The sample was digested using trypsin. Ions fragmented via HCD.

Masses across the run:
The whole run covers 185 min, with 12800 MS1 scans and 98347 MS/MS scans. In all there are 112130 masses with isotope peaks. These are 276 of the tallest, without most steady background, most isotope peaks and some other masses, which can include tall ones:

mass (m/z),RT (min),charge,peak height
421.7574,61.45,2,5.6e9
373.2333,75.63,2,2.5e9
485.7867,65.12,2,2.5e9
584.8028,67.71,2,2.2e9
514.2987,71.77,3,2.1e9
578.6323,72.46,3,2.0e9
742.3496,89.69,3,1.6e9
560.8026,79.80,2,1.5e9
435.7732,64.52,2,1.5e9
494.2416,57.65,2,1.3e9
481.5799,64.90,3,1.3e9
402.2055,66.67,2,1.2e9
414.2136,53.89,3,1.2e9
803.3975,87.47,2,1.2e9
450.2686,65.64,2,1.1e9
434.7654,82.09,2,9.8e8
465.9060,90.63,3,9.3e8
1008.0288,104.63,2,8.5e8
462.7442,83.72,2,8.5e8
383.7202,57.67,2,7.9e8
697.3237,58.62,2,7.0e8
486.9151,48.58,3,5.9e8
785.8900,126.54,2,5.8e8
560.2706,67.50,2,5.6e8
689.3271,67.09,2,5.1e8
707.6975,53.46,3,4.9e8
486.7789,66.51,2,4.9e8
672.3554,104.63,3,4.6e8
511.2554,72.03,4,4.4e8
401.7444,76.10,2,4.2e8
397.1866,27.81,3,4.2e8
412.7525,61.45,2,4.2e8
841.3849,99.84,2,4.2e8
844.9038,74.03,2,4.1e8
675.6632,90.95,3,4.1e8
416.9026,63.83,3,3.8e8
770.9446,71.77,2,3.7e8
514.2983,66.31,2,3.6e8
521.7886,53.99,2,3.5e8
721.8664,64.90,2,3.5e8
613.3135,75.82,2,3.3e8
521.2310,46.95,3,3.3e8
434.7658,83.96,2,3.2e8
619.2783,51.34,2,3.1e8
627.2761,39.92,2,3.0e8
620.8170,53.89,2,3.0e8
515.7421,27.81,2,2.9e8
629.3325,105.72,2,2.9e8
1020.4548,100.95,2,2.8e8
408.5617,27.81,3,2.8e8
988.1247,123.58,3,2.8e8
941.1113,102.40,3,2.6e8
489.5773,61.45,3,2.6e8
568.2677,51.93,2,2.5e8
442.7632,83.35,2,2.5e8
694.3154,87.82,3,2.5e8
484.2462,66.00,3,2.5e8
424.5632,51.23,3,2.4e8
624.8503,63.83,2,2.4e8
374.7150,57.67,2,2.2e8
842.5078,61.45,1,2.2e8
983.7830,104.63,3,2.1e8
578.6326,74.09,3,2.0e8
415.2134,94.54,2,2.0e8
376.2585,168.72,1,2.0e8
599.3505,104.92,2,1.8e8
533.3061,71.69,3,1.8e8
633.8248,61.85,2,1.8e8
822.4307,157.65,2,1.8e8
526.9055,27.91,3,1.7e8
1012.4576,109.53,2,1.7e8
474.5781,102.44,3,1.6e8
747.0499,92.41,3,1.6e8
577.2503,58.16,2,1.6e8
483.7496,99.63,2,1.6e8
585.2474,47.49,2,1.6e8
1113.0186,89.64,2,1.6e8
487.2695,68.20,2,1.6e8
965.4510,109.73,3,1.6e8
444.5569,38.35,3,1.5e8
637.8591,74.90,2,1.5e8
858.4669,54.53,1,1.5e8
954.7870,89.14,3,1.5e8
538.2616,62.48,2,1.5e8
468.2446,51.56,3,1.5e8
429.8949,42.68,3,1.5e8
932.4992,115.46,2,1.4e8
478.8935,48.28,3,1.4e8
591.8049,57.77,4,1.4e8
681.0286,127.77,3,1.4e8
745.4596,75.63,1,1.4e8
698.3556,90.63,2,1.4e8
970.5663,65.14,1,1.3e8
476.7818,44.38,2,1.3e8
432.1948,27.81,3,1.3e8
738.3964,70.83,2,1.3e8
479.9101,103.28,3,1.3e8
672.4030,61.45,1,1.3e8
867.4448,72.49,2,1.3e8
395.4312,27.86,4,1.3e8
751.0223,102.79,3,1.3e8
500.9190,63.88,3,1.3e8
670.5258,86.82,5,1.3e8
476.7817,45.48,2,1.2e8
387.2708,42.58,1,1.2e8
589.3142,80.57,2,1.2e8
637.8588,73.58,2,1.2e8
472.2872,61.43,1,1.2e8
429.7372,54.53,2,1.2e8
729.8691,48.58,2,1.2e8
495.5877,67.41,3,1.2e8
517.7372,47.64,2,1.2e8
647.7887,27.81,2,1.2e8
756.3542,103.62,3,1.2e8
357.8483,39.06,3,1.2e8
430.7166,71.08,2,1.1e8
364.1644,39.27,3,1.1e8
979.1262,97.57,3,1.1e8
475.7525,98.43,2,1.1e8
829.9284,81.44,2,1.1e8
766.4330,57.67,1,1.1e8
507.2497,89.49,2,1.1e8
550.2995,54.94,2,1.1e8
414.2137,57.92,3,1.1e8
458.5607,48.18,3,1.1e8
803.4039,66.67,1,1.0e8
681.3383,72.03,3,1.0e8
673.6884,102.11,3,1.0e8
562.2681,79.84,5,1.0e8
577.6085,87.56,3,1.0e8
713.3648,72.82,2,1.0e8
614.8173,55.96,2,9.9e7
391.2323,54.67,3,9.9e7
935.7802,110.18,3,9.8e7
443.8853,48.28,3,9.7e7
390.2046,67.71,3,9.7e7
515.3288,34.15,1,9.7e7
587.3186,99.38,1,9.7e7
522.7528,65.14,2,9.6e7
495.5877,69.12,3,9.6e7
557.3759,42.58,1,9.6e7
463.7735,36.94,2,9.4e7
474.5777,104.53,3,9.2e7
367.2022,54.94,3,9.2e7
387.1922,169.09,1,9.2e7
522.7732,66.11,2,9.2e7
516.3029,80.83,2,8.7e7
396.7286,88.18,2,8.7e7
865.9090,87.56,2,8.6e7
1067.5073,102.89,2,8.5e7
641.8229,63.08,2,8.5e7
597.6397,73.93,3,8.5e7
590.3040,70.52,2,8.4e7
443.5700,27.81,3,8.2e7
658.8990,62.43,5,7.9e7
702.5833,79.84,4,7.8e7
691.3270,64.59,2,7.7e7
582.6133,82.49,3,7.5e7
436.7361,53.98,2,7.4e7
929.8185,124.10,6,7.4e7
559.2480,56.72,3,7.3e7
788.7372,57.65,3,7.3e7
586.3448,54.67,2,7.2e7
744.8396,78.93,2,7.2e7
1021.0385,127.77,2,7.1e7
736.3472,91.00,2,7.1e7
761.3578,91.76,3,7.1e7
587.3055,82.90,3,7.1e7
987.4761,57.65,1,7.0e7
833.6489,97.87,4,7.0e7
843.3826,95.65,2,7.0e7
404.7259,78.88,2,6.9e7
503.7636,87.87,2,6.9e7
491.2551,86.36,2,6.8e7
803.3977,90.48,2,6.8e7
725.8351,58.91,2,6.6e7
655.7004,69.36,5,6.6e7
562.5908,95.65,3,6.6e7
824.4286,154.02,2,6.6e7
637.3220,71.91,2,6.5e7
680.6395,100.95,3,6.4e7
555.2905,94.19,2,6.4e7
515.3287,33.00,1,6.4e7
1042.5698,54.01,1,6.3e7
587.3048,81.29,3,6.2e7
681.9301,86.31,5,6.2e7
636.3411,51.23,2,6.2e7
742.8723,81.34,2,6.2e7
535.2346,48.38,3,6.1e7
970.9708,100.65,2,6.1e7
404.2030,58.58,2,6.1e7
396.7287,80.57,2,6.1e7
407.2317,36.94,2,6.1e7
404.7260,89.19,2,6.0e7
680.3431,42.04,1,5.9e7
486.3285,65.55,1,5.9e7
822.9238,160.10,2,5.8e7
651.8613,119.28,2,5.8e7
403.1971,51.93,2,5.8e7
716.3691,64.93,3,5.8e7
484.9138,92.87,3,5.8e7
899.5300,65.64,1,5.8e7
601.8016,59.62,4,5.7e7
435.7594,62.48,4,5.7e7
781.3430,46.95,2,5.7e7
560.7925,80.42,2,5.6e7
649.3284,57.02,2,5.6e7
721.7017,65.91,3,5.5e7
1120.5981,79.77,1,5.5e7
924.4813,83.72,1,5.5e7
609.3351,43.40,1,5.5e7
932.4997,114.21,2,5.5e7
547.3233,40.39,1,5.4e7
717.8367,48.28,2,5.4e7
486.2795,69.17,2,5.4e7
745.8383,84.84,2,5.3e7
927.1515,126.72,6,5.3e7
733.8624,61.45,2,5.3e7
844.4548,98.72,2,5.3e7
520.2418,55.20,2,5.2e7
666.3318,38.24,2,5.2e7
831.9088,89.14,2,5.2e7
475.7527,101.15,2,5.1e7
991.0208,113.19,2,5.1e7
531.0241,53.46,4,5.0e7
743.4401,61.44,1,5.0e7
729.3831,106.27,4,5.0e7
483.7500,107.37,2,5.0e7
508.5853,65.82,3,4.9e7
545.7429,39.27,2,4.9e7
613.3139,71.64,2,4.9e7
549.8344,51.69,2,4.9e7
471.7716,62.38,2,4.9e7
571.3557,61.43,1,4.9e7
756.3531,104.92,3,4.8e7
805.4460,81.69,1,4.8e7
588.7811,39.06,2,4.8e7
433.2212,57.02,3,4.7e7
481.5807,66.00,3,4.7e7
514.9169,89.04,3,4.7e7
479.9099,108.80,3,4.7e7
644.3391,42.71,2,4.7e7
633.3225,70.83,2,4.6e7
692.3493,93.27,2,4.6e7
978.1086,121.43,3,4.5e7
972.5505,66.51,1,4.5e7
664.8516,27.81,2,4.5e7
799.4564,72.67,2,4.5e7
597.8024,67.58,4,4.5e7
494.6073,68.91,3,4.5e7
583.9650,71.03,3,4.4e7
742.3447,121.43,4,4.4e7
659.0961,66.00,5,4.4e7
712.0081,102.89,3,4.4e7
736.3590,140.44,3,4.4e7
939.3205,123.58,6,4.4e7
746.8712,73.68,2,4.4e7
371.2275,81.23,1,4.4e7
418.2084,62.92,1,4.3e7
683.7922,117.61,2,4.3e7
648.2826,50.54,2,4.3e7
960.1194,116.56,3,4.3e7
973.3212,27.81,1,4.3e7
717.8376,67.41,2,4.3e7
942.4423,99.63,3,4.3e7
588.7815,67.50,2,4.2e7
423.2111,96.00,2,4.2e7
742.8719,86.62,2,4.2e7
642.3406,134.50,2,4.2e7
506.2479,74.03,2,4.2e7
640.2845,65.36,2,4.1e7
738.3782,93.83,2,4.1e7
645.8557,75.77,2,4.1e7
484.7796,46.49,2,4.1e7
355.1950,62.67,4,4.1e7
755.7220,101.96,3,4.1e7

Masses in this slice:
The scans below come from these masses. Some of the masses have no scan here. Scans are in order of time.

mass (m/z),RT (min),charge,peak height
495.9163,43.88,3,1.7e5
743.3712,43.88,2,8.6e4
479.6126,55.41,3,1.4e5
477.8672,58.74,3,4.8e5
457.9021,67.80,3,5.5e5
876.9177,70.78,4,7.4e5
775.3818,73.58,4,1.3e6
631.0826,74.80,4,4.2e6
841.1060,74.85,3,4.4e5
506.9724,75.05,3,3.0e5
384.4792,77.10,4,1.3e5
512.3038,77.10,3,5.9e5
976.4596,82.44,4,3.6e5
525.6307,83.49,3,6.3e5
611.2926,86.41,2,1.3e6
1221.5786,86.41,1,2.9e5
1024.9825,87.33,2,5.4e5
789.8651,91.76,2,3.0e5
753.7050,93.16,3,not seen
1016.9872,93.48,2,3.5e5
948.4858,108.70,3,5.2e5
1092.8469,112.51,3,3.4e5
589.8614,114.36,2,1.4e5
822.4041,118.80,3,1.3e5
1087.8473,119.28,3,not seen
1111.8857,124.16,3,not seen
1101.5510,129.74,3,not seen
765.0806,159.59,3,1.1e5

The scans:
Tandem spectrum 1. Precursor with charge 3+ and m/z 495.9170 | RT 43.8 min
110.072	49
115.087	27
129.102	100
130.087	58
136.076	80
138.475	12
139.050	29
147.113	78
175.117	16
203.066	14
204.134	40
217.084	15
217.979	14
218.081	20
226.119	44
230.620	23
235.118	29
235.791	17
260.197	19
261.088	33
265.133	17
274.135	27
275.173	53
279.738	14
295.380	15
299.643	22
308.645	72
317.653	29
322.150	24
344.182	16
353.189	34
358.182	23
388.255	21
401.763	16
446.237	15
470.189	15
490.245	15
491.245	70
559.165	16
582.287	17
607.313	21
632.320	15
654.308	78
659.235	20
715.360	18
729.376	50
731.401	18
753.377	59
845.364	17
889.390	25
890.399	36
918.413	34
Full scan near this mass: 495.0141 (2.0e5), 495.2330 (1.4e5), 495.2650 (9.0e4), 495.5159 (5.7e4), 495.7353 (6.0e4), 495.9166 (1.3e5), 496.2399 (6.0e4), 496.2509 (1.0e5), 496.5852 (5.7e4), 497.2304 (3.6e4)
Assigned peaks: 129.102 y1-H2O | 136.076 immonium Y | 147.113 y1 | 654.308 y6 | 308.645 b6-H2O²⁺ | 491.245 y5 | 753.377 y7 | 130.087 y1-NH3 | 275.173 y3 | 110.072 immonium H | 226.119 b2 | 204.134 y2 | 235.118 int(PH) | 317.653 b6²⁺ | 274.135 b5²⁺ | 322.150 int(PHS) | 358.182 b7-H2O²⁺ | 230.620 b4²⁺ | 715.360 b7-H2O | 582.287 y11²⁺ | 265.133 b5-H2O²⁺ | 490.245 precursor-NH3³⁺ | 217.084 int(SE)
Assignment: PQPHSSVVYSEAGK [99%]

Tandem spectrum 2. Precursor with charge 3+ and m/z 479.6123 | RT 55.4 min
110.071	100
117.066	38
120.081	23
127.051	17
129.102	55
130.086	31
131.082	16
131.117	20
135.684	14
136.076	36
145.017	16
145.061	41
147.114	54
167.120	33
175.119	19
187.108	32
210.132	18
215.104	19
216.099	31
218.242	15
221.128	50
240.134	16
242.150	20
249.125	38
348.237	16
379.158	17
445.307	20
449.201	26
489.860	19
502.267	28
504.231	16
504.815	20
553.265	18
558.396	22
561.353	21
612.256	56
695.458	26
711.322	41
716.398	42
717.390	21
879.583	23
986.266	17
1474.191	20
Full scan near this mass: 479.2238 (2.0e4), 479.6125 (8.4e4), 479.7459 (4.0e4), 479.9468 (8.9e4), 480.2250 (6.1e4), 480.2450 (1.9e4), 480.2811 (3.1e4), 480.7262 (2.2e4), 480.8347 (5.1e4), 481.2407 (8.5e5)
Assigned peaks: 110.071 immonium H | 612.256 b7-NH3 | 129.102 y1-H2O | 147.114 y1 | 145.061 b2 | 117.066 a2 | 130.086 y1-NH3 | 695.458 y5 | 879.583 y7 | 558.396 y4 | 561.353 y9²⁺ | 504.815 y8²⁺ | 445.307 y3 | 127.051 b2-H2O | 348.237 y5²⁺
Assignment: GSGNLEAIHIIK[+57.0215]K [70%]

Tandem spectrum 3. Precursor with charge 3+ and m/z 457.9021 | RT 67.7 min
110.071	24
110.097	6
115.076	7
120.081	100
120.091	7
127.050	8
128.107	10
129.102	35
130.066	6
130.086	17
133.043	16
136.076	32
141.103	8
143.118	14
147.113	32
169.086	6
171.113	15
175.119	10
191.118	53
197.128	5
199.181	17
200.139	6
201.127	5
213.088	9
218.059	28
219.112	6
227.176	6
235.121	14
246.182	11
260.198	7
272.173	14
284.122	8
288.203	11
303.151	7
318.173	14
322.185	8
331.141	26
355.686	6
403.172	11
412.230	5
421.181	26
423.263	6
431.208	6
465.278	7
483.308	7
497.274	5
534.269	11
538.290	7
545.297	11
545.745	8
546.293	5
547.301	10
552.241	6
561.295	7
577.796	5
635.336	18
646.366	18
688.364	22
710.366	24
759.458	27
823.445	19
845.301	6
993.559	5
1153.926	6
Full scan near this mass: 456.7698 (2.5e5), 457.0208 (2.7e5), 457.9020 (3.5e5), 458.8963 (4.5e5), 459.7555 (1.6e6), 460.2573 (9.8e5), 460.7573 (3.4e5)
Assigned peaks: 120.081 immonium F | 191.118 a2 | 136.076 immonium Y | 331.141 int(C[+57.0215]GI) | 710.366 y5 | 823.445 y6 | 646.366 y5-CH4SO | 133.043 immonium C(cam) | 272.173 y2 | 547.301 y4 | 175.119 y1 | 465.278 y8-CH4SO²⁺ | 219.112 b2 | 355.686 y5²⁺ | 412.230 y6²⁺ | 497.274 y8²⁺ | 993.559 y8
Assignment: AFC[+57.0215]GILYM[+15.9949]KPR [99%]

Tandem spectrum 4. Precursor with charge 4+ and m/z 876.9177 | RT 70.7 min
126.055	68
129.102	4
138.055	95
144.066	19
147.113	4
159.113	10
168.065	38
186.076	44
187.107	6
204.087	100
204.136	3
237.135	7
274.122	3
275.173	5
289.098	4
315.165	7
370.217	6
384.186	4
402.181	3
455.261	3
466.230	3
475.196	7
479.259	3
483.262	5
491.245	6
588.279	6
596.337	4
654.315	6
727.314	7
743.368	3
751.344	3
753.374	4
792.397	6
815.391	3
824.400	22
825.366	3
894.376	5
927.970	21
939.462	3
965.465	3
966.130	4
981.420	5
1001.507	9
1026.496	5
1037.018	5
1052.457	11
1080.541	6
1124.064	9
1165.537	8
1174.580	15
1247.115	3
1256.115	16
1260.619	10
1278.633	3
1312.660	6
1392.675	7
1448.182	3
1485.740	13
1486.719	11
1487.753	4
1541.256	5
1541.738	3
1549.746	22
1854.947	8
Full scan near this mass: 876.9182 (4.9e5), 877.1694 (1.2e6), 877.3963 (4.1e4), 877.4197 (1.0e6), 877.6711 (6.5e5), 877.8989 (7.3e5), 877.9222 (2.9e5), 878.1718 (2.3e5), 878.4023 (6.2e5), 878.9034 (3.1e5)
Assigned peaks: 204.087 ox HexNAc | 138.055 ox HexNAc fragment | 186.076 ox HexNAc-H2O | 168.065 ox HexNAc-2H2O | 1549.746 Y0²⁺ | 927.970 y18²⁺ | 144.066 ox HexNAc fragment | 1256.115 y24²⁺ | 1174.580 y23²⁺ | 1485.740 y14 | 159.113 a2 | 1260.619 y12 | 1001.507 y19²⁺ | 1124.064 y22²⁺ | 1854.947 y18 | 475.196 b4 | 1392.675 y26²⁺ | 315.165 b3 | 588.279 b5 | 1080.541 y21²⁺ | 1312.660 y25²⁺ | 187.107 b2 | 654.315 y6 | 491.245 y5 | 1026.496 y10 | 275.173 y3 | 1037.018 y20²⁺ | 129.102 y1-H2O | 147.113 y1 | 753.374 y7 | 289.098 int(QC[+57.0215]) | 204.136 y2 | 939.462 y9 | 402.181 int(QC[+57.0215]L) | 743.368 y14²⁺ | 1247.115 y24-H2O²⁺ | 274.122 int(C[+57.0215]L) | 1448.182 b27²⁺ | 751.344 b6
Assignment: SVQC[+57.0215]LYTSSAFPSGKPQPHSSVVYSEAGK and O-linked sugar of composition HexNAc2 (+406.159 Da), position not fixed by the fragments [90%]

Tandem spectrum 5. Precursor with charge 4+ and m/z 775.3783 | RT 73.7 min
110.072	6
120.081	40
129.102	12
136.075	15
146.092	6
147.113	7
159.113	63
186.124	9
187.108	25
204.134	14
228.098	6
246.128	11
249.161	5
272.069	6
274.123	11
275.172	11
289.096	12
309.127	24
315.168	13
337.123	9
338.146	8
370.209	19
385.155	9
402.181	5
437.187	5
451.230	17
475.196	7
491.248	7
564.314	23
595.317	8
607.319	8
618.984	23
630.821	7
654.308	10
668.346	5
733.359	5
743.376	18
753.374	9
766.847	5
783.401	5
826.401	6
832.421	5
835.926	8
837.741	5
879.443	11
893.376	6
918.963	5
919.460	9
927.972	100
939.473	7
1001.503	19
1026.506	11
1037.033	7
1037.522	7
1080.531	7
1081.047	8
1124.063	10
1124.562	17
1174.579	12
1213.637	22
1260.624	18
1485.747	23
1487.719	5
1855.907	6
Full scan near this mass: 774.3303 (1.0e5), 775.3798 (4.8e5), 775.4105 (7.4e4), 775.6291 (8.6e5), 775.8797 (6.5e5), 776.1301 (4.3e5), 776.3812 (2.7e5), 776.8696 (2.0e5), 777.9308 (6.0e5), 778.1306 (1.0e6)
Compared with scan 1, this peptide measures about 1612.75 Da heavier. Shared peaks include scan 1's y1, y2, y3, y5, y6 and y7. Shifted by that mass, divided by the ion's charge: scan 1's b5²⁺ to 1080.531 (b20²⁺ here).
Assigned peaks: 927.972 y18²⁺ | 159.113 a2 | 120.081 immonium F | 187.108 b2 | 1485.747 y14 | 618.984 y18³⁺ | 1001.503 y19²⁺ | 370.209 int(PSGK) | 743.376 y14²⁺ | 1260.624 y12 | 1124.562 y22²⁺ isotope | 136.075 immonium Y | 204.134 y2 | 315.168 b3 | 1174.579 y23²⁺ | 129.102 y1-H2O | 289.096 int(QC[+57.0215]) | 879.443 y17²⁺ | 246.128 y5²⁺ | 275.172 y3 | 1026.506 y10 | 274.123 int(C[+57.0215]L) | 1124.063 y22²⁺ | 654.308 y6 | 919.460 y18-NH3²⁺ | 753.374 y7 | 186.124 y2-H2O | 835.926 y16²⁺ | 607.319 int(PHSSVV) | 595.317 int(PSGKPQ) | 1080.531 b20²⁺ | 475.196 b4 | 1037.033 y20²⁺ | 147.113 y1 | 939.473 y9 | 491.248 y5 | 630.821 y12²⁺ | 110.072 immonium H | 437.187 int(C[+57.0215]LY) | 783.401 y23³⁺ | 402.181 int(QC[+57.0215]L) | 837.741 y24³⁺ | 918.963 y18-H2O²⁺
Assignment: SVQC[+57.0215]LYTSSAFPSGKPQPHSSVVYSEAGK [99%]

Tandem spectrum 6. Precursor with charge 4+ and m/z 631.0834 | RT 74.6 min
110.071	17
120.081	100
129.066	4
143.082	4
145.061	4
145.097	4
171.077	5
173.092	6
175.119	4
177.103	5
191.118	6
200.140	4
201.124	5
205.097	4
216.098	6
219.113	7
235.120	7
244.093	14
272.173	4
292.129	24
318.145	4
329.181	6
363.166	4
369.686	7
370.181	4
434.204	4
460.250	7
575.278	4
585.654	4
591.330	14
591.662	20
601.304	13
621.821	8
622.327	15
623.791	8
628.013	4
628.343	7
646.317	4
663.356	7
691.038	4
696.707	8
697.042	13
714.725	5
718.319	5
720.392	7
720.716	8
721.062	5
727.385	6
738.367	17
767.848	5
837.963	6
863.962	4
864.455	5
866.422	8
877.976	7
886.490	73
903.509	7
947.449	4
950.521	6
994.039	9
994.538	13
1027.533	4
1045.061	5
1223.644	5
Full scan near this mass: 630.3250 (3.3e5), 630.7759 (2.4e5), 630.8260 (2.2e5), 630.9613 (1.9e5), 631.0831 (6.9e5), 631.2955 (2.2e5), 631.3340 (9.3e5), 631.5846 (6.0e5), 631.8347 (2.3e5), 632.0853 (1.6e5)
Assigned peaks: 120.081 immonium F | 886.490 y15²⁺ | 292.129 b3 | 591.662 y15³⁺ isotope | 738.367 y6 | 110.071 immonium H | 591.330 y15³⁺ | 994.538 y17²⁺ isotope | 601.304 y5 | 697.042 y18³⁺ isotope | 994.039 y17²⁺ | 696.707 y18³⁺ | 866.422 y7 | 369.686 y6²⁺ | 219.113 int(FA) | 877.976 y15-NH3²⁺ | 720.392 y19³⁺ | 950.521 y16²⁺ | 837.963 y14²⁺ | 191.118 int(FA-CO) | 216.098 int(SQ) | 173.092 int(AT) | 177.103 int(GF-CO) | 1223.644 y10 | 145.061 b2 | 363.166 b4 | 272.173 y2 | 143.082 int(AA) | 145.097 int(AT-CO) | 434.204 b5 | 205.097 int(GF) | 175.119 y1
Assignment: SGFAATSQPGPR[+28.0313]LPFIQHSQNPR [85%]

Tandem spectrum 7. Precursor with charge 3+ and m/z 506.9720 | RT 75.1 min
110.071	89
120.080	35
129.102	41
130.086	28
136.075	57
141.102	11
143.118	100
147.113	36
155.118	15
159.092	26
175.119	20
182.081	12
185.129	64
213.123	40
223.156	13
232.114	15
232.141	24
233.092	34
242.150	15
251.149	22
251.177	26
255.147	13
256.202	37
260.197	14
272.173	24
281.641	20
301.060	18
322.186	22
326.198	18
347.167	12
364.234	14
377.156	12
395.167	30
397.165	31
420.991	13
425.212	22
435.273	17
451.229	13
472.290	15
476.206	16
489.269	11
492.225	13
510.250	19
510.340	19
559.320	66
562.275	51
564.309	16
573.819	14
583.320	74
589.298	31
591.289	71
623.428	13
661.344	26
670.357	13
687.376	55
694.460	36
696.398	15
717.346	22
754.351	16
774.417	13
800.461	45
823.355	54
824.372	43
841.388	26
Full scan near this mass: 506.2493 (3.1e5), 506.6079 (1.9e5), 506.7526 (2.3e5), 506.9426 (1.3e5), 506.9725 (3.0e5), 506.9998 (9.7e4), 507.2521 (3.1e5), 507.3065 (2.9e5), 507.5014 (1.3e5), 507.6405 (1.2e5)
Assigned peaks: 110.071 immonium H | 583.320 b6 | 129.102 y1-H2O | 147.113 y1 | 694.460 y6 | 130.086 y1-NH3 | 251.177 b2-NH3 | 510.340 y4 | 696.398 b7 | 260.197 y2 | 573.819 b11²⁺ | 623.428 y5
Assignment: [+26.0157]-LKGSGNLEAIHIIK [85%]

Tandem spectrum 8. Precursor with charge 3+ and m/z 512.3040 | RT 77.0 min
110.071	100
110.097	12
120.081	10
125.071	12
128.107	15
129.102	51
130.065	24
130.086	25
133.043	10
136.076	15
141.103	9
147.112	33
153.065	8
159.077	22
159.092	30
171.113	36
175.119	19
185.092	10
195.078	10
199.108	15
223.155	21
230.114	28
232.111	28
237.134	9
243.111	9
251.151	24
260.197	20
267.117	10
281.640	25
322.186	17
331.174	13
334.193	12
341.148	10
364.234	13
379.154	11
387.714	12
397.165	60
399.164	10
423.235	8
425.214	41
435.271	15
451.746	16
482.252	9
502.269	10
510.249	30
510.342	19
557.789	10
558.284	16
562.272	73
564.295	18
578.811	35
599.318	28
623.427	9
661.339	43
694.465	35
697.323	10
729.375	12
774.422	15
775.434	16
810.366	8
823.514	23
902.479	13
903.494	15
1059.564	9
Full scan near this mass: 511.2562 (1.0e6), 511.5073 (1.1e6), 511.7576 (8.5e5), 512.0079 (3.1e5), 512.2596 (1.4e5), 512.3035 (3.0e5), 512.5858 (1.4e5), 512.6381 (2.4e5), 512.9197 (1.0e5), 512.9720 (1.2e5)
Relative to scan 7, the neutral mass is about 16.00 Da heavier. Shared peaks include scan 7's y1, y2, y4, y5 and y6. Shifted by that mass: that scan's b6 to 599.318.
Assigned peaks: 110.071 immonium H | 129.102 y1-H2O | 171.113 b3²⁺ | 694.465 y6 | 147.112 y1 | 599.318 b6 | 130.086 y1-NH3 | 823.514 y7 | 260.197 y2 | 510.342 y4 | 322.186 int(AIH) | 435.271 int(AIHI) | 128.107 a1 | 364.234 int(IHI) | 623.427 y5
Assignment: [+42.0106]-LKGSGNLEAIHIIK [85%]

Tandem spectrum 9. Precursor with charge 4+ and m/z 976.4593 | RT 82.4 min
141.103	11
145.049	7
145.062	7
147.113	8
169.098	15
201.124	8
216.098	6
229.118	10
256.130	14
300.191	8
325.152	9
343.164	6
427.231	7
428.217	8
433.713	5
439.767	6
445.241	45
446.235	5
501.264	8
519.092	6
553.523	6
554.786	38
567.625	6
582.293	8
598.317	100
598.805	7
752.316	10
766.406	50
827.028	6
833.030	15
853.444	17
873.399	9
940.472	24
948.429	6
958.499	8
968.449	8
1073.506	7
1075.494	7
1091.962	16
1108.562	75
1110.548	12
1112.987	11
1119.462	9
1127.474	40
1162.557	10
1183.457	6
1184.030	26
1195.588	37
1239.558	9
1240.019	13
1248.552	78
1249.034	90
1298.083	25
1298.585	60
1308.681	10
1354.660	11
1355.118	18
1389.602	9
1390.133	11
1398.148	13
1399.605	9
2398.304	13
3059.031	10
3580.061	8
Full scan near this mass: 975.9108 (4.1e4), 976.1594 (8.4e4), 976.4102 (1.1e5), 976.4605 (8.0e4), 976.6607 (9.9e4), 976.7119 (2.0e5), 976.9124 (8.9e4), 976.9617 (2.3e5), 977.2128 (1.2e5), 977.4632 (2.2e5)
Assigned peaks: 598.317 y5 | 1248.552 b24²⁺ | 1108.562 y11 | 1298.585 b25²⁺ isotope | 766.406 y7 | 1127.474 b22²⁺ | 554.786 y11²⁺ | 1195.588 y12 | 1184.030 b23²⁺ | 1298.083 b25²⁺ | 940.472 y9 | 853.444 y8 | 1091.962 b21²⁺ | 169.098 int(PA) | 256.130 int(SPA) | 1398.148 b27²⁺ | 1240.019 b24-NH3²⁺ | 141.103 int(PA-CO) | 229.118 int(EV) | 1308.681 y13 | 1239.558 b24-H2O²⁺ | 1389.602 b27-NH3²⁺ | 501.264 y4 | 147.113 y1 | 300.191 int(VIS) | 201.124 int(SL) | 145.062 b2 | 427.231 y8²⁺ | 216.098 int(SQ) | 343.164 int(SPAS)
Assignment: GSQSSDSSSSLSSHRYETPSDAIEVISPASSPAPPQEK [90%]

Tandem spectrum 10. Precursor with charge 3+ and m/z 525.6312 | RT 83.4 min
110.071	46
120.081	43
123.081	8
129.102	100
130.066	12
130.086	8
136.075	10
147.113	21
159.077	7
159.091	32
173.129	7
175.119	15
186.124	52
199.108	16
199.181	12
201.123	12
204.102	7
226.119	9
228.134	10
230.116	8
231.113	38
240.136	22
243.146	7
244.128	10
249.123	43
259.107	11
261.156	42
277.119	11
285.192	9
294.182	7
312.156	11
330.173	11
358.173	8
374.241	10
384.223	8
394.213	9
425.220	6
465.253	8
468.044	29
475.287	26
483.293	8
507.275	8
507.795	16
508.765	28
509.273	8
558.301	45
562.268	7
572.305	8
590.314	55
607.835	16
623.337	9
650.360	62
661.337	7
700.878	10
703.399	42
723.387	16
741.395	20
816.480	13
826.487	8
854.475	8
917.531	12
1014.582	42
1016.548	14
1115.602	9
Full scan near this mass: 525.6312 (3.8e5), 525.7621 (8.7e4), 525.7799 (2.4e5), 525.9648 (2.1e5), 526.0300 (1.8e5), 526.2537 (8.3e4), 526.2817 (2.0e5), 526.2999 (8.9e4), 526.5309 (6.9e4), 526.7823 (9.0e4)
Assigned peaks: 129.102 y1-H2O | 590.314 y5 | 249.123 a2 | 120.081 immonium F | 261.156 y2 | 1014.582 y9 | 703.399 y6 | 475.287 y4 | 147.113 y1 | 741.395 b7-H2O | 507.795 y9²⁺ | 816.480 y7 | 917.531 y8 | 277.119 b2 | 259.107 b2-H2O | 374.241 y3 | 244.128 y2-NH3 | 285.192 int(VGK) | 130.086 y1-NH3 | 854.475 b8-H2O | 572.305 y5-H2O | 358.173 b3-H2O | 384.223 int(GKPT) | 243.146 y2-H2O
Assignment: EFVGKPTILDTINK [99%]

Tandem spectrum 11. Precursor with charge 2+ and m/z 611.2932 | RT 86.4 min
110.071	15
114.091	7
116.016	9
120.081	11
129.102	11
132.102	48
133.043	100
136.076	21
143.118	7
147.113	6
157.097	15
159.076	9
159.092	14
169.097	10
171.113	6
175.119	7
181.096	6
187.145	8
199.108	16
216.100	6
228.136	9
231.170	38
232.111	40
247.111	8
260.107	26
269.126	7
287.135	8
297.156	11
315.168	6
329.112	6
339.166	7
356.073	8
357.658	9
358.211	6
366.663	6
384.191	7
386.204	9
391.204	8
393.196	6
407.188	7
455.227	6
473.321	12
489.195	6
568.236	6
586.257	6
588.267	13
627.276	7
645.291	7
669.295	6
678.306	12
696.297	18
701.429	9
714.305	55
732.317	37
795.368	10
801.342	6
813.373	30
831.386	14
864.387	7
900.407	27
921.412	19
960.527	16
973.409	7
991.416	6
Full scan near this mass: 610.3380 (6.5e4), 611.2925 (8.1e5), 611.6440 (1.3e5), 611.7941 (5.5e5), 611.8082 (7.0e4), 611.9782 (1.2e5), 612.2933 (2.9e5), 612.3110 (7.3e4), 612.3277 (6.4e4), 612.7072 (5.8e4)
Assigned peaks: 133.043 immonium C(cam) | 714.305 b9-H2O | 132.102 y1 | 231.170 y2 | 732.317 b9 | 813.373 b10-H2O | 157.097 b2 | 831.386 b10 | 588.267 b7 | 297.156 b4-H2O | 129.102 a2 | 386.204 b5 | 228.136 b3 | 391.204 y3 | 287.135 int(GASA) | 627.276 b8-H2O | 645.291 b8 | 973.409 b11-H2O | 114.091 y1-H2O | 315.168 b4 | 991.416 b11 | 216.100 int(GAS) | 358.211 a5 | 455.227 b6-H2O
Assignment: VGASASDGSVC[+57.0215]VL [99%]

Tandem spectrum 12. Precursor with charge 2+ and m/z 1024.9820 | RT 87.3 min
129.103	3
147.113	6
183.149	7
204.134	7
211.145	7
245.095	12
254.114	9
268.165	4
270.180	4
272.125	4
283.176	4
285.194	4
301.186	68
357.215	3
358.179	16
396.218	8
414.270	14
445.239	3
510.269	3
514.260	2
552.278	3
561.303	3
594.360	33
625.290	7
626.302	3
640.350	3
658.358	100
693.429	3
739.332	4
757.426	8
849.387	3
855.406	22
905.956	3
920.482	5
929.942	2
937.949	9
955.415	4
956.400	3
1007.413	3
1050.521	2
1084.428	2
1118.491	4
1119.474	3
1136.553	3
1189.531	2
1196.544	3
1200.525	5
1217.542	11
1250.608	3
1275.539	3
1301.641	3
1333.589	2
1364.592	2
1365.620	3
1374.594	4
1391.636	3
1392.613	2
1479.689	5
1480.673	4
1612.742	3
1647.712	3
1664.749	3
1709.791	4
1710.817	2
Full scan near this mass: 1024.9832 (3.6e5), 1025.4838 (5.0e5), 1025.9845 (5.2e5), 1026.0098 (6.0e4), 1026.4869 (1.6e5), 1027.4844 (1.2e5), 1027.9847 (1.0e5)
Assigned peaks: 658.358 y6 | 301.186 y3 | 594.360 y6-CH4SO | 358.179 int(PM[+15.9949]L) | 414.270 y4 | 245.095 int(PM[+15.9949]) | 254.114 b3-H2O | 937.949 y17²⁺ | 757.426 y7 | 183.149 int(PL-CO) | 211.145 int(PL) | 204.134 y2 | 625.290 int(PLGQND) | 147.113 y1 | 920.482 y8 | 283.176 y3-H2O | 272.125 b3 | 268.165 int(PLG) | 1664.749 y15 | 1136.553 y10 | 693.429 y7-CH4SO | 905.956 y17-CH4SO²⁺ | 510.269 int(PLGQN) | 129.103 y1-H2O | 561.303 y5 | 1250.608 y11 | 552.278 b6-H2O | 1301.641 y12-CH4SO
Assignment: SSPLGQNDNSEYVPM[+15.9949]LPGK [99%]

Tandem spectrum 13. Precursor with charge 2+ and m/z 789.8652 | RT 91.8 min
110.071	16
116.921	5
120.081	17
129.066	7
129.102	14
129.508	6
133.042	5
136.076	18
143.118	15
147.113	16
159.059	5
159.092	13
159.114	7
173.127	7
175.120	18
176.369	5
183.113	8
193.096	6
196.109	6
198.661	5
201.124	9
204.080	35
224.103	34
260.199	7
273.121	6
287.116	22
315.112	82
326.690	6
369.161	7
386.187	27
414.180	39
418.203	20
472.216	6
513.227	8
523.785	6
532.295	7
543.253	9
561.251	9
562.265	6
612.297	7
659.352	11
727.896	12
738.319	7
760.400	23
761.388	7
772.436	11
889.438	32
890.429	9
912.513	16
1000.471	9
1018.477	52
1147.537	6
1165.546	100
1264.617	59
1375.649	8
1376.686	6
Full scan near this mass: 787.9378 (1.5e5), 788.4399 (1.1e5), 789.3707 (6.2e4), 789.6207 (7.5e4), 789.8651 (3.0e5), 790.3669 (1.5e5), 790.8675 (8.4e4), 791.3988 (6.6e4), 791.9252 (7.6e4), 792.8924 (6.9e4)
Assigned peaks: 1165.546 y10 | 315.112 b2 | 1264.617 y11 | 1018.477 y9 | 414.180 b3 | 889.438 y8 | 386.187 a3 | 760.400 y7 | 287.116 a2 | 418.203 y4 | 175.120 y1 | 120.081 immonium F | 659.352 y6 | 561.251 b4 | 1000.471 y9-H2O | 1375.649 y12-NH3 | 1147.537 y10-H2O | 133.042 immonium C(cam) | 159.059 a1
Assignment: [+26.0157]-C[+57.0215]QVFEETQIGGER [90%]

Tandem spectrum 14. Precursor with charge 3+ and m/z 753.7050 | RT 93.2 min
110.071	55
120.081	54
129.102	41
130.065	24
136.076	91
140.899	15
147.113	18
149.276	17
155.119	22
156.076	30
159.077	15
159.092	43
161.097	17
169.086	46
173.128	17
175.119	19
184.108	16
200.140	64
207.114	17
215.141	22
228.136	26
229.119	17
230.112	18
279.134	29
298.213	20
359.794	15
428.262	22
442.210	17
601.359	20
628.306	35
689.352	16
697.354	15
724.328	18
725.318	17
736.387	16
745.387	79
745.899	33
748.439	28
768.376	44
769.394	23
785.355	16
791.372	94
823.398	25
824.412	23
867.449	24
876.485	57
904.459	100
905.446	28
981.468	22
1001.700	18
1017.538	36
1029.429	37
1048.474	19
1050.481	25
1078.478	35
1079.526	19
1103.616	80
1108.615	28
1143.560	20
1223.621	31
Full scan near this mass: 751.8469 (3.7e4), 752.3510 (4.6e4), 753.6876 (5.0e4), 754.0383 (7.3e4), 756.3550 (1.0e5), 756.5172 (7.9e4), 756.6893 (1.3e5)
Assigned peaks: 904.459 b7 | 791.372 b6 | 136.076 immonium Y | 768.376 y6 | 129.102 y1-H2O | 1017.538 b8 | 628.306 b5 | 279.134 b4²⁺ | 867.449 y7 | 1048.474 b17-NH3²⁺ | 147.113 y1
Assignment: [+57.0215]-RVEDAYILTC[+57.0215]NVSLEYEK [30%]

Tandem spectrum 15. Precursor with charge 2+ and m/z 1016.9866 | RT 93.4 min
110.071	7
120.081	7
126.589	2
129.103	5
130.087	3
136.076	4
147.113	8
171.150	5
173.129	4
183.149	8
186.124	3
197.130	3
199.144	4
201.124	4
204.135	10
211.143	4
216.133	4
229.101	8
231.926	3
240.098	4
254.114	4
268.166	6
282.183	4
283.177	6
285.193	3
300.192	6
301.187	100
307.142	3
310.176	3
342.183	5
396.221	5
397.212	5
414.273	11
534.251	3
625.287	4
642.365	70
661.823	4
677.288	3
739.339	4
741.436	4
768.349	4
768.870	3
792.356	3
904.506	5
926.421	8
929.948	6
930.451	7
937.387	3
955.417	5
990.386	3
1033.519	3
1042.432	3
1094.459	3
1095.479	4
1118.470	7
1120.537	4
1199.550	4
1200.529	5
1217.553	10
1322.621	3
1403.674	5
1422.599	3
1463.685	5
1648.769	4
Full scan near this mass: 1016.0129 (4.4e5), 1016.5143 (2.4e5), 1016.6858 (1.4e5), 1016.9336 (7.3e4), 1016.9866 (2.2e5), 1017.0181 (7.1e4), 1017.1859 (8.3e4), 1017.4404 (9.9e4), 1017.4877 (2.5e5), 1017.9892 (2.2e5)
Against scan 12, the neutral mass is about 15.99 Da lighter. The peaks in common include scan 12's y1, y2, y3 and y4. Moved by the same mass, divided by the ion's charge: scan 12's y6 to 642.365, y7 to 741.436, y8 to 904.506, y15 to 1648.769, y17²⁺ to 929.948.
Assigned peaks: 301.187 y3 | 642.365 y6 | 414.273 y4 | 204.135 y2 | 229.101 int(PM) | 183.149 int(PL-CO) | 147.113 y1 | 930.451 y17²⁺ isotope | 283.177 y3-H2O | 929.948 y17²⁺ | 268.166 int(PLG) | 129.103 y1-H2O | 342.183 int(PML) | 904.506 y8 | 1463.685 y13 | 211.143 int(PL) | 136.076 immonium Y | 741.436 y7 | 254.114 b3-H2O | 1648.769 y15 | 130.087 y1-NH3 | 197.130 int(VP) | 186.124 y2-H2O
Assignment: SSPLGQNDNSEYVPMLPGK [99%]

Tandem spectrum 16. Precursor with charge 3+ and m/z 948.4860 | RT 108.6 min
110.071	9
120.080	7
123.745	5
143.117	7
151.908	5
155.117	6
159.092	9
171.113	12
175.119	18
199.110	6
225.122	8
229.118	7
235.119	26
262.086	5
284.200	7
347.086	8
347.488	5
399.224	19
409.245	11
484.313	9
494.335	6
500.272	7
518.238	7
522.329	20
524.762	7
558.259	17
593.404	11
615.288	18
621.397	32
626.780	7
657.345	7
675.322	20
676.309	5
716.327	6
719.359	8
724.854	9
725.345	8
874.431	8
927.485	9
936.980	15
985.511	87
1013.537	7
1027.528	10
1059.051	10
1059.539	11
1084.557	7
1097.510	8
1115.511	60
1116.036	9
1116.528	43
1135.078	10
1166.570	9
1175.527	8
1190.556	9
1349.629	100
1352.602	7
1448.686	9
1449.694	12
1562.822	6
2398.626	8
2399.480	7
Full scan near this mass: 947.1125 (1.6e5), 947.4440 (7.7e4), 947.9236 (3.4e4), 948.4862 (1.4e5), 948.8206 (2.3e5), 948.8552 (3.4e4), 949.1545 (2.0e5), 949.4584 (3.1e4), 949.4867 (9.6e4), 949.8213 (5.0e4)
Assigned peaks: 1349.629 y13 | 985.511 y19²⁺ | 1115.511 y11 | 621.397 int(PPTILV) | 235.119 int(PH) | 675.322 y13²⁺ | 522.329 int(PPTIL) | 399.224 b4 | 175.119 y1 | 615.288 y5 | 558.259 y11²⁺ | 936.980 y18²⁺ | 1449.694 y14 isotope | 171.113 b2 | 409.245 int(PPTI) | 1166.570 y22²⁺ | 1448.686 y14 | 110.071 immonium H | 724.854 y14²⁺ | 1116.036 y21²⁺ | 874.431 b8 | 1097.510 y11-H2O | 143.117 a2 | 229.118 int(ID) | 518.238 y4 | 626.780 y12²⁺ | 284.200 b3 | 716.327 y6 | 262.086 int(NM[+15.9949])
Assignment: GIIDLTNM[+15.9949]PPTILVPHPGGTSTPPMDR [99%]

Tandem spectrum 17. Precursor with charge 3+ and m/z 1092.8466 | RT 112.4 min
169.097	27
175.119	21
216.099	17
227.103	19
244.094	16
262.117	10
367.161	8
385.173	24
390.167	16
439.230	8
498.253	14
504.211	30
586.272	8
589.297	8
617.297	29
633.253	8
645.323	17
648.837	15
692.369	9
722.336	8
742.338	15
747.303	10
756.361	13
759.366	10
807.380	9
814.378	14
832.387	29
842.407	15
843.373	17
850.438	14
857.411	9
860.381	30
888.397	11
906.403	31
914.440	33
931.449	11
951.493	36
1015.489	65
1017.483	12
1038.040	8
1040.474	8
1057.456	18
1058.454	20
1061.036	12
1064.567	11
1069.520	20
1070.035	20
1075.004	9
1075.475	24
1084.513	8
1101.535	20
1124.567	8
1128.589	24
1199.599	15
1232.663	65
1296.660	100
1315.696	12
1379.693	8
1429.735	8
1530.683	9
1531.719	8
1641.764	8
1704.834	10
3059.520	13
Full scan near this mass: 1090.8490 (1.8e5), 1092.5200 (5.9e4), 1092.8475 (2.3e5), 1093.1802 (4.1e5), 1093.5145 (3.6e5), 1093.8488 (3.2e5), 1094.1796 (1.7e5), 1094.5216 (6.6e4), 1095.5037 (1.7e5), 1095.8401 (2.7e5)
Assigned peaks: 1296.660 y12 | 1232.663 y12-CH4SO | 1015.489 y9 | 951.493 y9-CH4SO | 914.440 y8 | 860.381 b7 | 504.211 int(PEYN) | 617.297 int(PEYNI) | 832.387 a7 | 169.097 int(PA) | 1075.475 b9 | 1128.589 y10 | 385.173 int(PGTE) | 175.119 y1 | 1058.454 b9-NH3 | 1101.535 y20²⁺ | 227.103 int(EP) | 1057.456 b9-H2O | 645.323 int(PGTEIF) | 216.099 a2 | 390.167 int(PEY) | 244.094 b2 | 648.837 y12²⁺ | 1199.599 y11 | 850.438 y8-CH4SO | 756.361 y6 | 747.303 b6 | 262.117 int(FN) | 1704.834 y15 | 857.411 y7 | 586.272 y4 | 633.253 b5 | 439.230 y3
Assignment: NEPEYNISQPGTEIFNM[+15.9949]PAITGTGLM[+15.9949]TYR [98%]

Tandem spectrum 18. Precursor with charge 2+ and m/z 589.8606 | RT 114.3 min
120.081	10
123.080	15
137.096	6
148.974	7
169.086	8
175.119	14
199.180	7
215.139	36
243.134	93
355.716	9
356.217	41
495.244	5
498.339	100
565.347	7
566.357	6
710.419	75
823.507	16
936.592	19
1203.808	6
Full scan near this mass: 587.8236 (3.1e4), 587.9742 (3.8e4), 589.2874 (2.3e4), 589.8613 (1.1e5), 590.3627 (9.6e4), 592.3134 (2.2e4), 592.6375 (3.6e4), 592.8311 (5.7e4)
Assigned peaks: 498.339 y4 | 243.134 b2 | 710.419 y6 | 356.217 b3 | 215.139 a2 | 936.592 y8 | 823.507 y7 | 175.119 y1 | 355.716 y6²⁺ | 566.357 b5
Assignment: LELLPDPLLR [99%]

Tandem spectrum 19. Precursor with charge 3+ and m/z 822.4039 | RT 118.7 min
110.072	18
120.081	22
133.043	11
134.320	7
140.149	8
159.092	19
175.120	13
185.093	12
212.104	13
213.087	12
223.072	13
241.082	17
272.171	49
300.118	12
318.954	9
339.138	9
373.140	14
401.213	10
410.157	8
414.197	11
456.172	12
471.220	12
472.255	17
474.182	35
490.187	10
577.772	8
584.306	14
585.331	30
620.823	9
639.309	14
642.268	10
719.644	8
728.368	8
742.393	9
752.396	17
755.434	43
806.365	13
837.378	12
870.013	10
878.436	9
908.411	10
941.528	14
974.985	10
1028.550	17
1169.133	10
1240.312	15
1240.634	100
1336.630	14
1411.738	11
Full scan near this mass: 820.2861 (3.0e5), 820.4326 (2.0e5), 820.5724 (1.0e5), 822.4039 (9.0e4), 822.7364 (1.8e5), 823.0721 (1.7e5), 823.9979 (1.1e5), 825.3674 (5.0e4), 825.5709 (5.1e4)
Assigned peaks: 1240.634 y11 | 272.171 y2 | 755.434 y7 | 474.182 b4 | 585.331 y5 | 159.092 immonium W | 1028.550 y9 | 241.082 b2-H2O | 472.255 y4 | 584.306 int(PSTQGL) | 373.140 b3 | 941.528 y8 | 175.120 y1 | 213.087 int(PD) | 185.093 int(PS) | 456.172 b4-H2O | 300.118 int(PDS) | 471.220 int(PSTQG) | 414.197 int(PSTQ) | 642.268 b6 | 401.213 y3 | 620.823 y11²⁺
Assignment: [+42.0106]-ESNTPAPSTQGLPDSWGIIAEPR [90%]

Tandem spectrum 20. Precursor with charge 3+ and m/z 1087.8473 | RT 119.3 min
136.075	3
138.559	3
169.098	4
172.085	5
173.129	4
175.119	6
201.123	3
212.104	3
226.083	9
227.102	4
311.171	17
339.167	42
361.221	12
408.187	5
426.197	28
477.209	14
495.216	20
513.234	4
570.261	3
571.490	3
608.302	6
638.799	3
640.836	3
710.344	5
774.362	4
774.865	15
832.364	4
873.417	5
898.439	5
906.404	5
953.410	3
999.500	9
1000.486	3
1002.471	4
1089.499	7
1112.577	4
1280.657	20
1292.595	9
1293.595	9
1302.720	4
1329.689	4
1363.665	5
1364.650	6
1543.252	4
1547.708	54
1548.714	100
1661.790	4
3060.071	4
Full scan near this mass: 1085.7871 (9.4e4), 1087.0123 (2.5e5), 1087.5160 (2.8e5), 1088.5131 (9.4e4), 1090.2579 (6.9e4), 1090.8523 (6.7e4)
Assigned peaks: 1280.657 y12 | 999.500 y9 | 226.083 b2-H2O | 175.119 y1 | 898.439 y8 | 1112.577 y10 | 136.075 immonium Y | 640.836 y12²⁺ | 570.261 y4
Assignment: NEPEYNISQPGTEIFNM[+15.9949]PAITGTGLMTYR as its M+1 isotope [55%]

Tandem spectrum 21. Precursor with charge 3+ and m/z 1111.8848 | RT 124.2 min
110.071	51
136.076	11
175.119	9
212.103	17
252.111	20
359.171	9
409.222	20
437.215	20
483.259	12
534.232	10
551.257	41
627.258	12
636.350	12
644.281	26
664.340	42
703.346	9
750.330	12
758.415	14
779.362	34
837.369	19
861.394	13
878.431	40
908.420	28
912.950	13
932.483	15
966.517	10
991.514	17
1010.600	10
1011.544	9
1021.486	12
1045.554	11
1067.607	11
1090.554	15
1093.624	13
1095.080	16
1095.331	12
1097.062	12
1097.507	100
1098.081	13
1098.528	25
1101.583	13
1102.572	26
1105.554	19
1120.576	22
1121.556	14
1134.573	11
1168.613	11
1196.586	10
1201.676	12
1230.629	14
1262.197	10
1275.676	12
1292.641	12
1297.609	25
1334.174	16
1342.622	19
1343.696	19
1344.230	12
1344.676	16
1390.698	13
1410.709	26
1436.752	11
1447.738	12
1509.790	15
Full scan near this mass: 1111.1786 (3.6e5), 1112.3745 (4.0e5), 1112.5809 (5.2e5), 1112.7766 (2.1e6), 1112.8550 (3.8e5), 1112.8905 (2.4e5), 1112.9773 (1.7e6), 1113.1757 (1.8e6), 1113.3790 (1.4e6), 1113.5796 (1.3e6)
Assigned peaks: 1097.507 y9 | 1410.709 y12 | 1297.609 y11 | 1342.622 b11 | 1344.676 y24²⁺ | 1509.790 y13 | 1090.554 precursor-CH4SO³⁺ | 912.950 b16²⁺ | 483.259 int(PVTNA) | 1275.676 b23-H2O²⁺ | 136.076 immonium Y | 1436.752 y26²⁺ | 1196.586 y10 | 175.119 y1
Assignment: [+57.0215]-M[+15.9949]KEIAEAYLGYPVTNAVITVPAYFNDSQR [20%] or M[+15.9949]K[+57.0215]EIAEAYLGYPVTNAVITVPAYFNDSQR [10%]
Same sequence; the site is what is uncertain.

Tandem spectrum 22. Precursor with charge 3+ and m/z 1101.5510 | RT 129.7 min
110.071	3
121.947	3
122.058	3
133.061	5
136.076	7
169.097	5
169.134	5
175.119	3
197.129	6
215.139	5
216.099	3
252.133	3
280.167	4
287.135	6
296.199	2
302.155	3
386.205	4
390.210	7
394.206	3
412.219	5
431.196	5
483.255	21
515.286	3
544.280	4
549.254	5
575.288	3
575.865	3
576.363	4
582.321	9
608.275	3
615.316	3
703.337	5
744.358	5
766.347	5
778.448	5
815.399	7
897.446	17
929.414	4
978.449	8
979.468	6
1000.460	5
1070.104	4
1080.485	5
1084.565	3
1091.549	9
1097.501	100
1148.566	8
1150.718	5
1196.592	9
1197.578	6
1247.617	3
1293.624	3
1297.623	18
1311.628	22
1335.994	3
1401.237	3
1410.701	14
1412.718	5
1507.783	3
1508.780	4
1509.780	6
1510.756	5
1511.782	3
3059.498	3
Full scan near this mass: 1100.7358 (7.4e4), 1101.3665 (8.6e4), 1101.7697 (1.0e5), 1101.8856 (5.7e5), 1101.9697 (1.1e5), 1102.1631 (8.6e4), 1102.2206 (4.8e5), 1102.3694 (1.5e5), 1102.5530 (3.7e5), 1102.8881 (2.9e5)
Assigned peaks: 1097.501 y9 | 1311.628 b11 | 483.255 int(PVTNA) | 1297.623 y11 | 897.446 b16²⁺ | 1410.701 y12 | 582.321 int(PVTNAV) | 1091.549 b9 | 1148.566 b10 | 978.449 b8 | 815.399 b7 | 390.210 y3 | 136.076 immonium Y | 1509.780 y13 | 287.135 int(TNA) | 197.129 int(PV) | 549.254 y9²⁺ | 766.347 y6 | 215.139 int(IT) | 431.196 b3 | 412.219 int(PVTN) | 744.358 b6 | 1080.485 y9-NH3 | 1000.460 y8 | 169.097 int(PA) | 169.134 int(PV-CO) | 544.280 b4 | 929.414 y7 | 386.205 int(VTNA) | 302.155 b2 | 615.316 b5 | 216.099 b3²⁺ | 175.119 y1 | 1293.624 b11-H2O
Assignment: [+42.0106]-MKEIAEAYLGYPVTNAVITVPAYFNDSQR [90%]

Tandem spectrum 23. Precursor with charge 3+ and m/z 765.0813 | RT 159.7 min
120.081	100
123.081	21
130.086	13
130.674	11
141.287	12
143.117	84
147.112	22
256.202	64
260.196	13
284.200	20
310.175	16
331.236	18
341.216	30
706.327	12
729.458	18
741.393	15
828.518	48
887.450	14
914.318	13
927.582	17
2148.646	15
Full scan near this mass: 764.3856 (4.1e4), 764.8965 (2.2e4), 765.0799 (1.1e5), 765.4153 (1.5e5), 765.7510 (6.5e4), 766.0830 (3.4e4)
Assigned peaks: 120.081 immonium F | 143.117 a1 | 256.202 a2 | 828.518 y8 | 341.216 b3 | 147.112 y1 | 284.200 b2 | 331.236 y3 | 729.458 y7 | 927.582 y9 | 887.450 b8 | 130.086 y1-NH3 | 260.196 y2
Assignment: [+57.0215]-IIGINGDFFANM[+15.9949]VVDAVLAIK [35%]

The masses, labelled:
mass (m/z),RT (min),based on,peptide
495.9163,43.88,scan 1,PQPHSSVVYSEAGK
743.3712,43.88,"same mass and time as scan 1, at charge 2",PQPHSSVVYSEAGK
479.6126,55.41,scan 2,GSGNLEAIHIIK[+57.0215]K (uncertain)
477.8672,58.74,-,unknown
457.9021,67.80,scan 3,AFC[+57.0215]GILYM[+15.9949]KPR
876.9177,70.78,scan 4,"SVQC[+57.0215]LYTSSAFPSGKPQPHSSVVYSEAGK plus O-linked sugar of composition HexNAc2 (+406.159 Da), site not determined"
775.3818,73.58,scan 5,SVQC[+57.0215]LYTSSAFPSGKPQPHSSVVYSEAGK
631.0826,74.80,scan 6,SGFAATSQPGPR[+28.0313]LPFIQHSQNPR
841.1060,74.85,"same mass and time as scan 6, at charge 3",SGFAATSQPGPR[+28.0313]LPFIQHSQNPR
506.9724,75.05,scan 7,[+26.0157]-LKGSGNLEAIHIIK
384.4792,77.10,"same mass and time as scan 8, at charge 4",[+42.0106]-LKGSGNLEAIHIIK
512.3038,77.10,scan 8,[+42.0106]-LKGSGNLEAIHIIK
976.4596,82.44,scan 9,GSQSSDSSSSLSSHRYETPSDAIEVISPASSPAPPQEK
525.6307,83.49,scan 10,EFVGKPTILDTINK
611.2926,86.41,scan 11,VGASASDGSVC[+57.0215]VL
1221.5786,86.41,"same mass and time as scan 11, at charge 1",VGASASDGSVC[+57.0215]VL
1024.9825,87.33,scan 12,SSPLGQNDNSEYVPM[+15.9949]LPGK
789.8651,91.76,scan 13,[+26.0157]-C[+57.0215]QVFEETQIGGER
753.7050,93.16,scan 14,[+57.0215]-RVEDAYILTC[+57.0215]NVSLEYEK (only a guess)
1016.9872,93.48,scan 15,SSPLGQNDNSEYVPMLPGK
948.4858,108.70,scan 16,GIIDLTNM[+15.9949]PPTILVPHPGGTSTPPMDR
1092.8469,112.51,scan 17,NEPEYNISQPGTEIFNM[+15.9949]PAITGTGLM[+15.9949]TYR
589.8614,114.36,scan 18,LELLPDPLLR
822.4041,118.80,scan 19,[+42.0106]-ESNTPAPSTQGLPDSWGIIAEPR
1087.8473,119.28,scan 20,NEPEYNISQPGTEIFNM[+15.9949]PAITGTGLMTYR as its M+1 isotope (uncertain)
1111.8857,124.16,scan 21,[+57.0215]-M[+15.9949]KEIAEAYLGYPVTNAVITVPAYFNDSQR (only a guess)
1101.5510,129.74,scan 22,[+42.0106]-MKEIAEAYLGYPVTNAVITVPAYFNDSQR
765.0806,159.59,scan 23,[+57.0215]-IIGINGDFFANM[+15.9949]VVDAVLAIK (only a guess)